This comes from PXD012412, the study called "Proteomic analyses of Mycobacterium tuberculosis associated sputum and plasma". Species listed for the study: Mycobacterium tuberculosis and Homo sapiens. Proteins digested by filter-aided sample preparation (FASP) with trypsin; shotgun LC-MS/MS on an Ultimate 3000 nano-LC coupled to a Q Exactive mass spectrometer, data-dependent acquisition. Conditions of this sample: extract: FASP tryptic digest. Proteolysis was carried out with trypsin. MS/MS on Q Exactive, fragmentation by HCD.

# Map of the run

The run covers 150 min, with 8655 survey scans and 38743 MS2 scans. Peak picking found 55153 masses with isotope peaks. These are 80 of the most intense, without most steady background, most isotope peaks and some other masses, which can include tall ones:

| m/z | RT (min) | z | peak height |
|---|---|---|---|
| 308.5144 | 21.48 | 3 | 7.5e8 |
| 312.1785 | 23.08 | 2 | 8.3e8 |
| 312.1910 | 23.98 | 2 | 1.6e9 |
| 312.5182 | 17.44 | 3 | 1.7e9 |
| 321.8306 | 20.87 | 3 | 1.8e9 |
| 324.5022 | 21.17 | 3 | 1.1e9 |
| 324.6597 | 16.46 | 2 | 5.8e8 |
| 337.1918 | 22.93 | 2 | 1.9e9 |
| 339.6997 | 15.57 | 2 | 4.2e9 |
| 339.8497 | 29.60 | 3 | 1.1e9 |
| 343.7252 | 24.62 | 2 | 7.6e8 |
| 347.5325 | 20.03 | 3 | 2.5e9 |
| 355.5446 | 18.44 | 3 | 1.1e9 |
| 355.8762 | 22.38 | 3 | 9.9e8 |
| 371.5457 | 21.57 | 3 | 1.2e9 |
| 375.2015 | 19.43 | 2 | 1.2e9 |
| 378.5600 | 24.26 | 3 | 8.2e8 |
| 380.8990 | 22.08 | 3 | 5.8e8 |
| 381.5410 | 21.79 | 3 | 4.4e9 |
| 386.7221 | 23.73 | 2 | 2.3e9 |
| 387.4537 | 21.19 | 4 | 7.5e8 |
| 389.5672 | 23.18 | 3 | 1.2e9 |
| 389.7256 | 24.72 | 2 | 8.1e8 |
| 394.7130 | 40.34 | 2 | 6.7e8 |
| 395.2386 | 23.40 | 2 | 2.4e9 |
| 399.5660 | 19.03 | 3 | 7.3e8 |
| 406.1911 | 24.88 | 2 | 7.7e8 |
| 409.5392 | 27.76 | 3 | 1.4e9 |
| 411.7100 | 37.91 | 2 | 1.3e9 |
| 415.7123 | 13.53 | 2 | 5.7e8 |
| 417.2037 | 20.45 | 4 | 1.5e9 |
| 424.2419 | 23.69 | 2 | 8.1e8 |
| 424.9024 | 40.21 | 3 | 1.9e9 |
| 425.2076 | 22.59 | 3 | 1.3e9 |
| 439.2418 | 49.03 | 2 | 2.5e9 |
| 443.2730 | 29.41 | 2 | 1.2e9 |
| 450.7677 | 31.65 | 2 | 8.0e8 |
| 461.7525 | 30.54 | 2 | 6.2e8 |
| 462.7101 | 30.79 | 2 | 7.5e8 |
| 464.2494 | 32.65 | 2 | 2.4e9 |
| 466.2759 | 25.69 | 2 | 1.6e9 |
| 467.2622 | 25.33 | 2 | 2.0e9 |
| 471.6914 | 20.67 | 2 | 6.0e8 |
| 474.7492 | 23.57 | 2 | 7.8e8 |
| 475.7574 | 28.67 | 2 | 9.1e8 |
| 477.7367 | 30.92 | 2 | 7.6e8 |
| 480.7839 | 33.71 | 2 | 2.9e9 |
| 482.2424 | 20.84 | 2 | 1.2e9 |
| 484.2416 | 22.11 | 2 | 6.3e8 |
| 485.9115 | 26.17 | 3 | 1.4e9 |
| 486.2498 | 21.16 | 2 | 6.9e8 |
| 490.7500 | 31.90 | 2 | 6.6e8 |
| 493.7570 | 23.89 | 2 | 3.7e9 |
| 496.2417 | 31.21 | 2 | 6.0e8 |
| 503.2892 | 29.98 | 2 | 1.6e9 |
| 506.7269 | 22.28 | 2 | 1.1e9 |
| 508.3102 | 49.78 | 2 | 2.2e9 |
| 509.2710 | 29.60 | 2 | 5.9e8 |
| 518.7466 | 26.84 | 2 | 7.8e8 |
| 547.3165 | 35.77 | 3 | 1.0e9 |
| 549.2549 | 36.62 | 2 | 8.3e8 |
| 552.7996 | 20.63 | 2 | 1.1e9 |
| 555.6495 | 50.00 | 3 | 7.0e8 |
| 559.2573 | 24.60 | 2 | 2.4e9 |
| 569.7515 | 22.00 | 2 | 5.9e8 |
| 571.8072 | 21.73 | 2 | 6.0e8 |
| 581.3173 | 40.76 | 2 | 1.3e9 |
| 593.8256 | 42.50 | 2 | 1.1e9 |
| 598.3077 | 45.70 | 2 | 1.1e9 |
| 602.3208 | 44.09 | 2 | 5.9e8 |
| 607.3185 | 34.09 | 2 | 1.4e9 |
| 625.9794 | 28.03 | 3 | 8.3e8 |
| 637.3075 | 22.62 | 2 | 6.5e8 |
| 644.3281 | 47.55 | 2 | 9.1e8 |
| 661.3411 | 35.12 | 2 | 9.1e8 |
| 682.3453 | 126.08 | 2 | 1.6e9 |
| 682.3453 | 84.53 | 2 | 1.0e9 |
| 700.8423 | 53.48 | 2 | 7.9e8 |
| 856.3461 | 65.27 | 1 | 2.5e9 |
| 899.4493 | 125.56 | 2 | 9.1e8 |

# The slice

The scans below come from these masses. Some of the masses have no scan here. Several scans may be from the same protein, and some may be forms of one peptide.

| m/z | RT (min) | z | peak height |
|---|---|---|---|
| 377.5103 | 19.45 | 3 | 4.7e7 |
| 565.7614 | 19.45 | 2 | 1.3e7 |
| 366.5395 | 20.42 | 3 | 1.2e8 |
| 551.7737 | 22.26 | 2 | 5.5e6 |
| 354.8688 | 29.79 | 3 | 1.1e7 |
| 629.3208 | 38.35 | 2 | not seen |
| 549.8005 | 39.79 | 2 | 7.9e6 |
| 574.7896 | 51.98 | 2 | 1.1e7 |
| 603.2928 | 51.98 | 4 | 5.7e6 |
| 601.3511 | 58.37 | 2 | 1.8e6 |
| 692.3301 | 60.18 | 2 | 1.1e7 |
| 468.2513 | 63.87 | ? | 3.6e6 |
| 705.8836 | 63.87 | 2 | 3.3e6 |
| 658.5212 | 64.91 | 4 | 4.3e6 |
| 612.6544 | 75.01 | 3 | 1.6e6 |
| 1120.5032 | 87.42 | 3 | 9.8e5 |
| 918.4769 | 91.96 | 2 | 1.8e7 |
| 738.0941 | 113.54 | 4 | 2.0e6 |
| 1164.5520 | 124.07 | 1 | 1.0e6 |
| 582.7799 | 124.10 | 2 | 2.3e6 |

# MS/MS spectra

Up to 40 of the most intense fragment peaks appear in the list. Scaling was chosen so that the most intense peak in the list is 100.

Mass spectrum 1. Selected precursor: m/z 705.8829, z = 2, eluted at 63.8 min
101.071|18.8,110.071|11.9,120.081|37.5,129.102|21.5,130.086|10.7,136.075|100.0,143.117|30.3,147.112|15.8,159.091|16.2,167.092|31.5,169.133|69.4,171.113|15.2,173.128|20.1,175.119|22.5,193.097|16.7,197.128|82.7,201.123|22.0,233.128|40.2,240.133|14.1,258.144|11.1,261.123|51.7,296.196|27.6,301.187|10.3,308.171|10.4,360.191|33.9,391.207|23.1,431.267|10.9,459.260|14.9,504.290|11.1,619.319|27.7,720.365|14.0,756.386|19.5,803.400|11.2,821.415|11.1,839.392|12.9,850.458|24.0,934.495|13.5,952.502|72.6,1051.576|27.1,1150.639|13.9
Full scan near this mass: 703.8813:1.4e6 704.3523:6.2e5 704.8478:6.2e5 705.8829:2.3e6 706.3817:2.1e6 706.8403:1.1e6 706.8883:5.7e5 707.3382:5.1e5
Suggested sequence: YPVVPVH[Carbamidomethyl]LDTTI
How sure: 0.30
Other possibilities: YPVVPVHLD[Carbamidomethyl]TTI [0.05]; something else [0.65]
The fragments leave the site open.
Source protein: Eosinophil cationic protein (RNASE3, P12724), if the peptide is right
Marked peaks for the leading candidate:
* 756.386 = y6
* 952.502 = y8
* 1051.576 = y9
* 1150.639 = y10
* 261.123 = b2
* 360.191 = b3
* 459.260 = b4
* 934.495 = y8-18
* 233.128 = a2
* 431.267 = a4
* 296.196 = internal PVV
* 391.207 = internal PVH[Carbamidomethyl]
* 504.290 = internal PVH[Carbamidomethyl]L
* 619.319 = internal PVH[Carbamidomethyl]LD
* 720.365 = internal PVH[Carbamidomethyl]LDT
* 110.071 = Imm-H
* 136.075 = Imm-Y

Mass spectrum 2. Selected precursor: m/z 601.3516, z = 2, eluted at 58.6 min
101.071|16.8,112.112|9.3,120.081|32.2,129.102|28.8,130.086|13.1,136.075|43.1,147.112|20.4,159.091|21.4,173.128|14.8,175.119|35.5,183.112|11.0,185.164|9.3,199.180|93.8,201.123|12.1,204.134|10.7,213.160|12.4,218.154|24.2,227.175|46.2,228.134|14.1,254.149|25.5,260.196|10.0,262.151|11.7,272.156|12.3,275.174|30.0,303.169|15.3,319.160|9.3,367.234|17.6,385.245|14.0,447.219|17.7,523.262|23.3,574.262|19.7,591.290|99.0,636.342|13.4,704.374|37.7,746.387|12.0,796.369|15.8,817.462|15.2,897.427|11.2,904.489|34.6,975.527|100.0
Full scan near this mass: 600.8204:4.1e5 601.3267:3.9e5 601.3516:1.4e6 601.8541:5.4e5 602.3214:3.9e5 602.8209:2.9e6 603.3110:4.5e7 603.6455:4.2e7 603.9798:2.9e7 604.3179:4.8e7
Suggested sequence: LIASLIPMTSR
How sure: 0.99
Source protein: Transmembrane channel-like protein 5 (TMC5, Q6UXY8)
Marked peaks:
* 175.119 = y1
* 262.151 = y2
* 591.290 = y5
* 704.374 = y6
* 817.462 = y7
* 904.489 = y8
* 975.527 = y9
* 227.175 = b2
* 385.245 = b4
* 574.262 = y5-17
* 367.234 = b4-18
* 199.180 = a2
* 173.128 = internal SL-28
* 183.112 = internal SL-18
* 201.123 = internal SL

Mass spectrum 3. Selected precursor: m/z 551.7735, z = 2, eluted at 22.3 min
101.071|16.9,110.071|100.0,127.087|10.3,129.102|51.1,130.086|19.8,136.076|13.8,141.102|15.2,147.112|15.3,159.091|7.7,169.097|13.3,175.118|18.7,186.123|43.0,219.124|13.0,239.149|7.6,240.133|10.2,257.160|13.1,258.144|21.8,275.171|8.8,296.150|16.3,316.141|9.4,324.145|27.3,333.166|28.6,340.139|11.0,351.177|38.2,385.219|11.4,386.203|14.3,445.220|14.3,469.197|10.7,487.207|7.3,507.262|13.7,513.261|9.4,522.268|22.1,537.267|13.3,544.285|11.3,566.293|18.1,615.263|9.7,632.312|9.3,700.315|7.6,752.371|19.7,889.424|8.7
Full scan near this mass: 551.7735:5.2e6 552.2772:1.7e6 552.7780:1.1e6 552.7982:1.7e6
Suggested sequence: NVHWYQQK
How sure: 0.99
Source protein: Immunoglobulin lambda variable 3-9 (IGLV3-9, A0A075B6K5)
Marked peaks:
* 147.112 = y1
* 275.171 = y2
* 566.293 = y4
* 752.371 = y5
* 889.424 = y6
* 445.220 = y6(2+)
* 351.177 = b3
* 700.315 = b5
* 129.102 = y1-18
* 130.086 = y1-17
* 257.160 = y2-18
* 258.144 = y2-17
* 385.219 = y3-18
* 386.203 = y3-17
* 333.166 = b3-18
* 186.123 = a2
* 296.150 = internal HW-28
* 324.145 = internal HW
* 487.207 = internal HWY
* 615.263 = internal HWYQ
* 101.071 = Imm-Q
* 110.071 = Imm-H
* 136.076 = Imm-Y
* 159.091 = Imm-W

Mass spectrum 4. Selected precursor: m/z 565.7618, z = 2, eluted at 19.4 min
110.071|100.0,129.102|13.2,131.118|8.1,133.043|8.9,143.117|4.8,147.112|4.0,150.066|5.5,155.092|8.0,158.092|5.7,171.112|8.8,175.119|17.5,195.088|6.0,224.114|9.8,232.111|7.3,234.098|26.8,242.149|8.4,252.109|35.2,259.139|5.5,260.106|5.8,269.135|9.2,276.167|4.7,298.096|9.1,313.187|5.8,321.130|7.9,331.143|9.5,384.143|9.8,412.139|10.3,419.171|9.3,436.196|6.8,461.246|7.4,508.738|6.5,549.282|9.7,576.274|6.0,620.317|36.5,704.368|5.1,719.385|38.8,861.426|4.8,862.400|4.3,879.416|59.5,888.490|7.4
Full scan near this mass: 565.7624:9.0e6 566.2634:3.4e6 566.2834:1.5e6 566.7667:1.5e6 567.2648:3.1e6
Suggested sequence: GGHC[Carbamidomethyl]VALC[Carbamidomethyl]TR
How sure: 0.99
Source protein: Bone marrow proteoglycan (PRG2, P13727)
Marked peaks:
* 175.119 = y1
* 276.167 = y2
* 436.196 = y3
* 549.282 = y4
* 620.317 = y5
* 719.385 = y6
* 879.416 = y7
* 508.738 = y8(2+)
* 252.109 = b3
* 412.139 = b4
* 158.092 = y1-17
* 259.139 = y2-17
* 419.171 = y3-17
* 234.098 = b3-18
* 224.114 = a3
* 384.143 = a4
* 143.117 = internal VA-28
* 171.112 = internal VA
* 195.088 = internal GH
* 232.111 = internal C[Carbamidomethyl]V-28
* 260.106 = internal C[Carbamidomethyl]V
* 298.096 = internal HC[Carbamidomethyl]
* 331.143 = internal C[Carbamidomethyl]VA
* 110.071 = Imm-H
* 133.043 = Imm-C(cam)

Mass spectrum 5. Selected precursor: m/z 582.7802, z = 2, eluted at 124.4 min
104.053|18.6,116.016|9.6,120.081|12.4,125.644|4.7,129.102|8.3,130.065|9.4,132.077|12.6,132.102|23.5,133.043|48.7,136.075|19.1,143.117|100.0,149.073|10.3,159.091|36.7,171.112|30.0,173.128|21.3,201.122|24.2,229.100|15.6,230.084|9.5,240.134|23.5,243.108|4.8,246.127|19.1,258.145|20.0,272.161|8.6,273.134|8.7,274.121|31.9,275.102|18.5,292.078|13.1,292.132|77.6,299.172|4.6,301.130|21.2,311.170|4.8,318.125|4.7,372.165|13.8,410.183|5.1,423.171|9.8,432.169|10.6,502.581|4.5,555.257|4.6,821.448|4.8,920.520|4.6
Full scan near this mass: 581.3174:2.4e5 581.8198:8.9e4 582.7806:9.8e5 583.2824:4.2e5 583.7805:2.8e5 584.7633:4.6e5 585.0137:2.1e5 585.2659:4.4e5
Suggested sequence: GISLANWMC[Carbamidomethyl]L
How sure: 0.99
Source protein: Lysozyme C (LYZ, P61626)
Marked peaks:
* 132.102 = y1
* 292.132 = y2
* 423.171 = y3
* 171.112 = b2
* 258.145 = b3
* 274.121 = y2-18
* 240.134 = b3-18
* 143.117 = a2
* 173.128 = internal IS-28
* 201.122 = internal IS
* 272.161 = internal SLA
* 273.134 = internal NW-28
* 292.078 = internal MC[Carbamidomethyl]
* 299.172 = internal LAN
* 301.130 = internal NW
* 318.125 = internal WM
* 372.165 = internal ANW
* 432.169 = internal NWM
* 104.053 = Imm-M
* 133.043 = Imm-C(cam)
* 159.091 = Imm-W

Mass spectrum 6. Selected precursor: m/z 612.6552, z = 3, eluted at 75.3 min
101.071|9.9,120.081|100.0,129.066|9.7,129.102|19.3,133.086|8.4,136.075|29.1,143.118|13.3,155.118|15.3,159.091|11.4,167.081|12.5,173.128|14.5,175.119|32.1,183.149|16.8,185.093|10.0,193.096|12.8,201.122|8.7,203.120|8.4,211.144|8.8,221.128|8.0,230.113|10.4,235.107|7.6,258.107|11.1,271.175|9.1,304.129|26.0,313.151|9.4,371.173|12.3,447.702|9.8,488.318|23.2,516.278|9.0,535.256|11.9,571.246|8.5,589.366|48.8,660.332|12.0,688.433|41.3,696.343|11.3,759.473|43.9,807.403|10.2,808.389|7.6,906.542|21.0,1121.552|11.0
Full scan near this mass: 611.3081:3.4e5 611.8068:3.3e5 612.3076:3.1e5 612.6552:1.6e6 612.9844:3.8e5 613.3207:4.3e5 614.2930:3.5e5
Suggested sequence: QEPSQGTTTFAVTSILR
How sure: 0.90
Source protein: Immunoglobulin heavy constant alpha 1 (IGHA1, P01876)
Marked peaks:
* 175.119 = y1
* 488.318 = y4
* 589.366 = y5
* 688.433 = y6
* 759.473 = y7
* 906.542 = y8
* 258.107 = b2
* 271.175 = y2-17
* 101.071 = a1
* 230.113 = a2
* 167.081 = internal PS-18
* 173.128 = internal VT-28
* 185.093 = internal PS
* 201.122 = internal VT
* 313.151 = internal PSQ
* 120.081 = Imm-F

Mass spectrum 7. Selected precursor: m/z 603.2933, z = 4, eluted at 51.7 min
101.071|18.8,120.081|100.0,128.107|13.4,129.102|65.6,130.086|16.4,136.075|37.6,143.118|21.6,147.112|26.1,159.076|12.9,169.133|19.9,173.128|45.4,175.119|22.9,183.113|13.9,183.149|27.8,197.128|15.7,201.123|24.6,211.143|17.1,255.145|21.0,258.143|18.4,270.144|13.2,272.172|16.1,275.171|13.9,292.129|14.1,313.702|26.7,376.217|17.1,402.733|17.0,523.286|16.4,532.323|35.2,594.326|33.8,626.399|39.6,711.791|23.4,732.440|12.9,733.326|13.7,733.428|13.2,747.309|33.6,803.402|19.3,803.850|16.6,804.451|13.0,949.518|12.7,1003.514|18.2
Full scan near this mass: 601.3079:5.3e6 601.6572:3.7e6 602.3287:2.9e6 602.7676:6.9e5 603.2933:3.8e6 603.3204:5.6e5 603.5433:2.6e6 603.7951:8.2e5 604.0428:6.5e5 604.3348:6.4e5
Suggested sequence: KGDTFSC[Carbamidomethyl]M[Oxidation]VGH[Carbamidomethyl]EALPLAFTQK
How sure: 0.25
Other possibilities: KGDTFSC[Carbamidomethyl]M[Oxidation]VGHE[Carbamidomethyl]ALPLAFTQK [0.05]; something else [0.70]
The fragments leave the site open.
Source protein: Immunoglobulin heavy constant alpha 1 (IGHA1, P01876), if the peptide is right
Marked peaks for the leading candidate:
* 147.112 = y1
* 275.171 = y2
* 376.217 = y3
* 523.286 = y4
* 594.326 = y5
* 402.733 = y7(2+)
* 711.791 = b12(2+)
* 747.309 = b13(2+)
* 803.850 = b14(2+)
* 129.102 = y1-18
* 130.086 = y1-17
* 258.143 = y2-17
* 101.071 = Imm-Q
* 120.081 = Imm-F

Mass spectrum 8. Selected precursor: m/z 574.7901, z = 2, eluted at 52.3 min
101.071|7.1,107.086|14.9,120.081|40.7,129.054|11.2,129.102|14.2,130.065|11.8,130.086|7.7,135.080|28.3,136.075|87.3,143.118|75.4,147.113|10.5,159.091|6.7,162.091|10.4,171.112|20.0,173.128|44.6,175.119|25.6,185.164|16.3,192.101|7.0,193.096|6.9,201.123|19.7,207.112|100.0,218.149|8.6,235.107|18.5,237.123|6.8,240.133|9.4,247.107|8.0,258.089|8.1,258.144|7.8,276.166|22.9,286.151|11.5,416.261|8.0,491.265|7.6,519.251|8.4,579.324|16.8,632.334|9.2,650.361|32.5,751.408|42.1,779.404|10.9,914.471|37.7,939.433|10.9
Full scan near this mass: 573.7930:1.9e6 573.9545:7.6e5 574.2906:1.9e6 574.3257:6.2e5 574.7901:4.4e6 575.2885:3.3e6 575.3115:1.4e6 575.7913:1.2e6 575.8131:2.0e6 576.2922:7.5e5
Suggested sequence: SFYTAYLQR
How sure: 0.99
Source protein: Sulfhydryl oxidase 1 (QSOX1, O00391)
Marked peaks:
* 175.119 = y1
* 416.261 = y3
* 579.324 = y4
* 650.361 = y5
* 751.408 = y6
* 914.471 = y7
* 235.107 = b2
* 286.151 = y2-17
* 207.112 = a2
* 101.071 = Imm-Q
* 120.081 = Imm-F
* 136.075 = Imm-Y
Likely interfering peptide: IPC[Carbamidomethyl]FLAGDTR (2+), giving y2 276.166, y5 519.251, y6 632.334, y7 779.404, y8 939.433

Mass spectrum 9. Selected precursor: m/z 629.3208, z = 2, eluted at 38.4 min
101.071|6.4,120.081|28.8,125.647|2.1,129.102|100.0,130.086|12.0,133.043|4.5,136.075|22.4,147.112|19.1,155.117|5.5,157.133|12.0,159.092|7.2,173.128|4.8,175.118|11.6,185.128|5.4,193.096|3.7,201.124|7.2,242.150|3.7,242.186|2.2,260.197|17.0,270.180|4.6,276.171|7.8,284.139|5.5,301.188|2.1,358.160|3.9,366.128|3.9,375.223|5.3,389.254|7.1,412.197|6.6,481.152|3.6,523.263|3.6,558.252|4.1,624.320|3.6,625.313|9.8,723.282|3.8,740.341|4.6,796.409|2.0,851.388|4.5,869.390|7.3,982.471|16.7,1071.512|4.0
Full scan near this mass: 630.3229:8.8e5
Suggested sequence: FKLEDSYDLK
How sure: 0.99
Source protein: Serpin B10 (SERPINB10, P48595)
Marked peaks:
* 147.112 = y1
* 260.197 = y2
* 375.223 = y3
* 625.313 = y5
* 740.341 = y6
* 869.390 = y7
* 982.471 = y8
* 276.171 = b2
* 389.254 = b3
* 129.102 = y1-18
* 130.086 = y1-17
* 242.186 = y2-18
* 358.160 = internal LED
* 366.128 = internal DSY
* 481.152 = internal DSYD
* 120.081 = Imm-F
* 136.075 = Imm-Y

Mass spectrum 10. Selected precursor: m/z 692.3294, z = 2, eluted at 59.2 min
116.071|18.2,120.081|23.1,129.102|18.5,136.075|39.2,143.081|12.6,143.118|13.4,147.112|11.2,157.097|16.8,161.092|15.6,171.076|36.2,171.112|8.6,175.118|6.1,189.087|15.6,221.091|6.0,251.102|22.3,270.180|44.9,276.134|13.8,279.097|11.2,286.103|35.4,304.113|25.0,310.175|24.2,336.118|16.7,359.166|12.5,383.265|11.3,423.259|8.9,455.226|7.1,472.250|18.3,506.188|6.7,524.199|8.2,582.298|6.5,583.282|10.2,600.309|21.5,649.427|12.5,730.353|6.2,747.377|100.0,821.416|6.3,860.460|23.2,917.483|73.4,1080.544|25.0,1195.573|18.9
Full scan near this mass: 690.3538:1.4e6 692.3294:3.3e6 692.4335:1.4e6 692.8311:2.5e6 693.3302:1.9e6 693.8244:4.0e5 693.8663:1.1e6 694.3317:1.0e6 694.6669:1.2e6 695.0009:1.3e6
Suggested sequence: STDYGIFQIN[Ammonia-loss]SR
How sure: 0.75
Other possibilities: something else [0.25]
Source protein: Lysozyme C (LYZ, P61626), if the peptide is right
Marked peaks:
* 175.118 = y1
* 359.166 = y3
* 472.250 = y4
* 600.309 = y5
* 747.377 = y6
* 860.460 = y7
* 917.483 = y8
* 1080.544 = y9
* 1195.573 = y10
* 189.087 = b2
* 304.113 = b3
* 524.199 = b5
* 455.226 = y4-17
* 582.298 = y5-18
* 583.282 = y5-17
* 730.353 = y6-17
* 171.076 = b2-18
* 286.103 = b3-18
* 506.188 = b5-18
* 161.092 = a2
* 143.118 = internal GI-28
* 171.112 = internal GI
* 221.091 = internal YG
* 251.102 = internal DY-28
* 276.134 = internal FQ
* 279.097 = internal DY
* 336.118 = internal DYG
* 120.081 = Imm-F
* 136.075 = Imm-Y

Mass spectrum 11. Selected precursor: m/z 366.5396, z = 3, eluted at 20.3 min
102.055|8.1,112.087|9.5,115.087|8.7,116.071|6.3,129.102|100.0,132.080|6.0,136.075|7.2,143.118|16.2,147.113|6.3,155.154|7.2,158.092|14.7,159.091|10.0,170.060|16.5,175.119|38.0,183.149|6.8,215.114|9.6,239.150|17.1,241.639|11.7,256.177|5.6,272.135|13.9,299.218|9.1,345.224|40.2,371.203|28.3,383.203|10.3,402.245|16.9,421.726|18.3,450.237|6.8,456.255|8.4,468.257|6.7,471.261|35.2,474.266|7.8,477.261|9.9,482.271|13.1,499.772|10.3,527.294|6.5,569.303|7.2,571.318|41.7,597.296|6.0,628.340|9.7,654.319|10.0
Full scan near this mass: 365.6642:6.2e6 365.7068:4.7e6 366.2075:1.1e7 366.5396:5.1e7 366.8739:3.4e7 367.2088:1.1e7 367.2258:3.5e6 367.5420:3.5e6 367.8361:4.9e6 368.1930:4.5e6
Suggested sequence: ATLQ[Deamidated]RAPSPR
How sure: 0.20
Other possibilities: ATLQR[Deamidated]APSPR [0.05]; something else [0.75]
The fragments leave the site open.
Source protein: Striated muscle preferentially expressed protein kinase (SPEG, Q15772), if the peptide is right
Marked peaks for the leading candidate:
* 175.119 = y1
* 456.255 = y4
* 527.294 = y5
* 571.318 = b5
* 158.092 = y1-17
* 112.087 = Imm-R-17

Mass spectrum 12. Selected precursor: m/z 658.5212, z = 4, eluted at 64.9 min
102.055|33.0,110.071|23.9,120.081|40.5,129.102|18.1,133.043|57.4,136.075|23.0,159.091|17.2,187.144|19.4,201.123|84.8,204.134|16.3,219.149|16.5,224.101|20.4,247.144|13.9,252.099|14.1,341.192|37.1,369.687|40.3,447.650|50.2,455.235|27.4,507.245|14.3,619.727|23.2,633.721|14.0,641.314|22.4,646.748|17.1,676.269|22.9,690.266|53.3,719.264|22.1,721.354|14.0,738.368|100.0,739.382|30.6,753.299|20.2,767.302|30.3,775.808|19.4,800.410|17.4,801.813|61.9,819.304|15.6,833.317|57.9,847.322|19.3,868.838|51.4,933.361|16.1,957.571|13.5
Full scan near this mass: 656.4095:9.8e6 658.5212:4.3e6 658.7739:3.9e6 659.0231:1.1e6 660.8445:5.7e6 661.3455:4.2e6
Suggested sequence: DLC[Carbamidomethyl]GC[Carbamidomethyl]YSVSSVLPGC[Carbamidomethyl]AEPWNHGK with a calcium ion in place of two protons (+37.947 Da) (unlocalised)
How sure: 0.40
Other possibilities: something else [0.60]
Source protein: Immunoglobulin heavy constant alpha 1 (IGHA1, P01876), if the peptide is right
Marked peaks:
* 204.134 = y2
* 341.192 = y3
* 455.235 = y4
* 641.314 = y5
* 738.368 = y6
* 369.687 = y6(2+)
* 129.102 = y1-18
* 201.123 = a2
* 110.071 = Imm-H
* 133.043 = Imm-C(cam)
* 136.075 = Imm-Y
* 159.091 = Imm-W

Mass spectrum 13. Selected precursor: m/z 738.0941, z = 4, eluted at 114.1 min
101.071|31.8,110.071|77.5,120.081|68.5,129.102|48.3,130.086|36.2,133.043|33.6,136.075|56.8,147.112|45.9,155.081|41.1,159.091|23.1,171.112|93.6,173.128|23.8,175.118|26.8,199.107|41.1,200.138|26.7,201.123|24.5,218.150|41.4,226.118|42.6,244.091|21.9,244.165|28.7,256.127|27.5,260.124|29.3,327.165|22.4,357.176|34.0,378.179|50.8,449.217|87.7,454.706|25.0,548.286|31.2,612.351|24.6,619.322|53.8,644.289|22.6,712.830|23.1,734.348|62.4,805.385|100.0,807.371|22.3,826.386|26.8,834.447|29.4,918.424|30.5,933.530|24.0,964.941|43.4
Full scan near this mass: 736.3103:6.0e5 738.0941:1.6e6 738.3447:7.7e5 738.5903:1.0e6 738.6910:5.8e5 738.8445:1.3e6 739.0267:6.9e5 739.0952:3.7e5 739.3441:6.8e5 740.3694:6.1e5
Suggested sequence: not identified

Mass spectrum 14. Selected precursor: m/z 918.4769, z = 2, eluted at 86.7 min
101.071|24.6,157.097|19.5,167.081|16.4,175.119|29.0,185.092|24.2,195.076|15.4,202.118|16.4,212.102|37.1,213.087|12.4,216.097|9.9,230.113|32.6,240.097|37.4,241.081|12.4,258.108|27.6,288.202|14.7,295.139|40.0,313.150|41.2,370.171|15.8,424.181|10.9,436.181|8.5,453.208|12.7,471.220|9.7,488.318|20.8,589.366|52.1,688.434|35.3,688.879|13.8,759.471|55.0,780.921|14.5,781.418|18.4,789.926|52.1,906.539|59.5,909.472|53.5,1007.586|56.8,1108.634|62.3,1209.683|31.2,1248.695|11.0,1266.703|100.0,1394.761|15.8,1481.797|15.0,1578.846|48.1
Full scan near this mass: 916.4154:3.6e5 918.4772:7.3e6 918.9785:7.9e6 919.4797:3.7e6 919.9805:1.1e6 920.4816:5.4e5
The same neutral mass as scan 6, in a different charge state, but 11 min later. Shared peaks include scan 6's b2, y1, y4, y5, y6, y7 and y8.
Suggested sequence: QEPSQGTTTFAVTSILR
How sure: 0.99
Source protein: Immunoglobulin heavy constant alpha 1 (IGHA1, P01876)
Marked peaks:
* 175.119 = y1
* 288.202 = y2
* 488.318 = y4
* 589.366 = y5
* 688.434 = y6
* 759.471 = y7
* 906.539 = y8
* 1007.586 = y9
* 1108.634 = y10
* 1209.683 = y11
* 1266.703 = y12
* 1394.761 = y13
* 1481.797 = y14
* 1578.846 = y15
* 789.926 = y15(2+)
* 258.108 = b2
* 1248.695 = y12-18
* 688.879 = y13-18(2+)
* 780.921 = y15-18(2+)
* 781.418 = y15-17(2+)
* 240.097 = b2-18
* 241.081 = b2-17
* 424.181 = b4-18
* 101.071 = a1
* 230.113 = a2
* 909.472 = parent-18(2+)
* 157.097 = internal PS-28
* 167.081 = internal PS-18
* 185.092 = internal PS
* 216.097 = internal SQ
* 295.139 = internal PSQ-18
* 313.150 = internal PSQ
* 370.171 = internal PSQG
* 471.220 = internal PSQGT

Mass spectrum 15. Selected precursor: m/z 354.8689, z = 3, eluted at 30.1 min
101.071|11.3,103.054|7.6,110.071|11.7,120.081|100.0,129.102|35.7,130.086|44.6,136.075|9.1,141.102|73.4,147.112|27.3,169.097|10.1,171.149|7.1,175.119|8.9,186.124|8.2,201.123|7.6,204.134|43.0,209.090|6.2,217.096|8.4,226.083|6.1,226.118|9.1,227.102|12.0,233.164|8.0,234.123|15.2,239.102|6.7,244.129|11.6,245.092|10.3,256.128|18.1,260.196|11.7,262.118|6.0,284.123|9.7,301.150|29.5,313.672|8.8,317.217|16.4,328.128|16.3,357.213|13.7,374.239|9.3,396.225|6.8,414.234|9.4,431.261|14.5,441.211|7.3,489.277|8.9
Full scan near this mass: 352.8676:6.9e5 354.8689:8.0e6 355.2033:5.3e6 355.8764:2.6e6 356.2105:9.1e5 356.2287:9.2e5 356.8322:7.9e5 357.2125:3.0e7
Suggested sequence: [Carbamidomethyl]-KDLQNFLK
How sure: 0.40
Other possibilities: K[Carbamidomethyl]DLQNFLK [0.30]; something else [0.30]
The fragments leave the site open.
Source protein: Protein S100-A9 (S100A9, P06702), if the peptide is right
Marked peaks for the leading candidate:
* 147.112 = y1
* 260.196 = y2
* 204.134 = y3(2+)
* 186.124 = b1
* 301.150 = b2
* 414.234 = b3
* 129.102 = y1-18
* 130.086 = y1-17
* 284.123 = b2-17
* 396.225 = b3-18
* 234.123 = internal NF-28
* 262.118 = internal NF
* 101.071 = Imm-Q
* 120.081 = Imm-F

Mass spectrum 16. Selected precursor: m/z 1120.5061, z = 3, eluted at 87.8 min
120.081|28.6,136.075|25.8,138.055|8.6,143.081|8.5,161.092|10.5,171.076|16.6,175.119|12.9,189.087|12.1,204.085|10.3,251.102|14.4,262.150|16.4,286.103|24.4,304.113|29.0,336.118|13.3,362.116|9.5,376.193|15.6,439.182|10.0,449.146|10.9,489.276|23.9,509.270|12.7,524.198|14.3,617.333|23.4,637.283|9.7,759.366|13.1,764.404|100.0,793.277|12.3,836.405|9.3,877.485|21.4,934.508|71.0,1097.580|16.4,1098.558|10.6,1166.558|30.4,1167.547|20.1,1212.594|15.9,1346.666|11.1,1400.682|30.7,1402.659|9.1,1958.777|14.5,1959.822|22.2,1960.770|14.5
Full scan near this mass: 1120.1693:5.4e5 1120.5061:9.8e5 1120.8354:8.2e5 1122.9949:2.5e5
Suggested sequence: WESGYN[Deamidated]TRATNYNAGDRSTDYGIFQINSR via the M+2 peak
How sure: 0.45
Other possibilities: WESGYNTRATN[Deamidated]YNAGDRSTDYGIFQINSR via the M+2 peak [0.20]; WESGYNTRATNYN[Deamidated]AGDRSTDYGIFQINSR via the M+2 peak [0.15]; WESGYNTRATNYNAGDRSTDYGIFQINSR via the M+3 peak [0.05]
Deamidation and a 13C precursor both add about 1 Da.
Source protein: Lysozyme C (LYZ, P61626)
Marked peaks for the leading candidate:
* 175.119 = y1
* 262.150 = y2
* 376.193 = y3
* 489.276 = y4
* 617.333 = y5
* 764.404 = y6
* 877.485 = y7
* 934.508 = y8
* 1097.580 = y9
* 1212.594 = y10
* 1400.682 = y12
* 836.405 = y14(2+)
* 161.092 = internal ST-28
* 171.076 = internal ST-18
* 189.087 = internal ST
* 286.103 = internal STD-18
* 304.113 = internal STD
* 336.118 = internal GYN[Deamidated]
* 120.081 = Imm-F
* 136.075 = Imm-Y

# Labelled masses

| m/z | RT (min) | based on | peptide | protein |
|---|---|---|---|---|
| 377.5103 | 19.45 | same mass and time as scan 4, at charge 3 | GGHC[Carbamidomethyl]VALC[Carbamidomethyl]TR | PRG2 |
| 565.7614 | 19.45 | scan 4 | GGHC[Carbamidomethyl]VALC[Carbamidomethyl]TR | PRG2 |
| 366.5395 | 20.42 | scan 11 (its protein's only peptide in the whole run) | ATLQ[Deamidated]RAPSPR (only a guess) | SPEG, if the peptide is right (rests on one peptide) |
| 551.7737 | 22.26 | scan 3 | NVHWYQQK | IGLV3-9 |
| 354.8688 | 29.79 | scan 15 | [Carbamidomethyl]-KDLQNFLK (only a guess) | S100A9, if the peptide is right |
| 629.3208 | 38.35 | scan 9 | FKLEDSYDLK | SERPINB10 |
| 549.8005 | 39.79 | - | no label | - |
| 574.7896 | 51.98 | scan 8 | SFYTAYLQR | QSOX1 |
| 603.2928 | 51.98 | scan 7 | KGDTFSC[Carbamidomethyl]M[Oxidation]VGH[Carbamidomethyl]EALPLAFTQK (only a guess) | IGHA1, if the peptide is right |
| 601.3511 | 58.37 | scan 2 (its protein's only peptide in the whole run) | LIASLIPMTSR | TMC5 (rests on one peptide) |
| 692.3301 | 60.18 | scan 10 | STDYGIFQIN[Ammonia-loss]SR (uncertain) | LYZ, if the peptide is right |
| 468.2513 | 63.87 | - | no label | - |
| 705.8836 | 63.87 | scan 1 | YPVVPVH[Carbamidomethyl]LDTTI (only a guess) | RNASE3, if the peptide is right |
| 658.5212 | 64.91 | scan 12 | DLC[Carbamidomethyl]GC[Carbamidomethyl]YSVSSVLPGC[Carbamidomethyl]AEPWNHGK, carrying a calcium ion in place of two protons (+37.947 Da) at an undetermined site (only a guess) | IGHA1, if the peptide is right |
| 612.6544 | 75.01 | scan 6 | QEPSQGTTTFAVTSILR | IGHA1 |
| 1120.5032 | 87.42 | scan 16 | WESGYN[Deamidated]TRATNYNAGDRSTDYGIFQINSR via the M+2 peak (uncertain) | LYZ |
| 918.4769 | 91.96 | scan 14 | QEPSQGTTTFAVTSILR | IGHA1 |
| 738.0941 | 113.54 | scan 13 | no label | - |
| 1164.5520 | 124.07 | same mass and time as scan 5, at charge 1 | GISLANWMC[Carbamidomethyl]L | LYZ |
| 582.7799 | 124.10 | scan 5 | GISLANWMC[Carbamidomethyl]L | LYZ |

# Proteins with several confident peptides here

- Scans 5 and 16: 2 peptides of Lysozyme C (LYZ, P61626). These scans cover residues 40-49 and 52-80 of its 148 residues. Scan 10 may belong here too.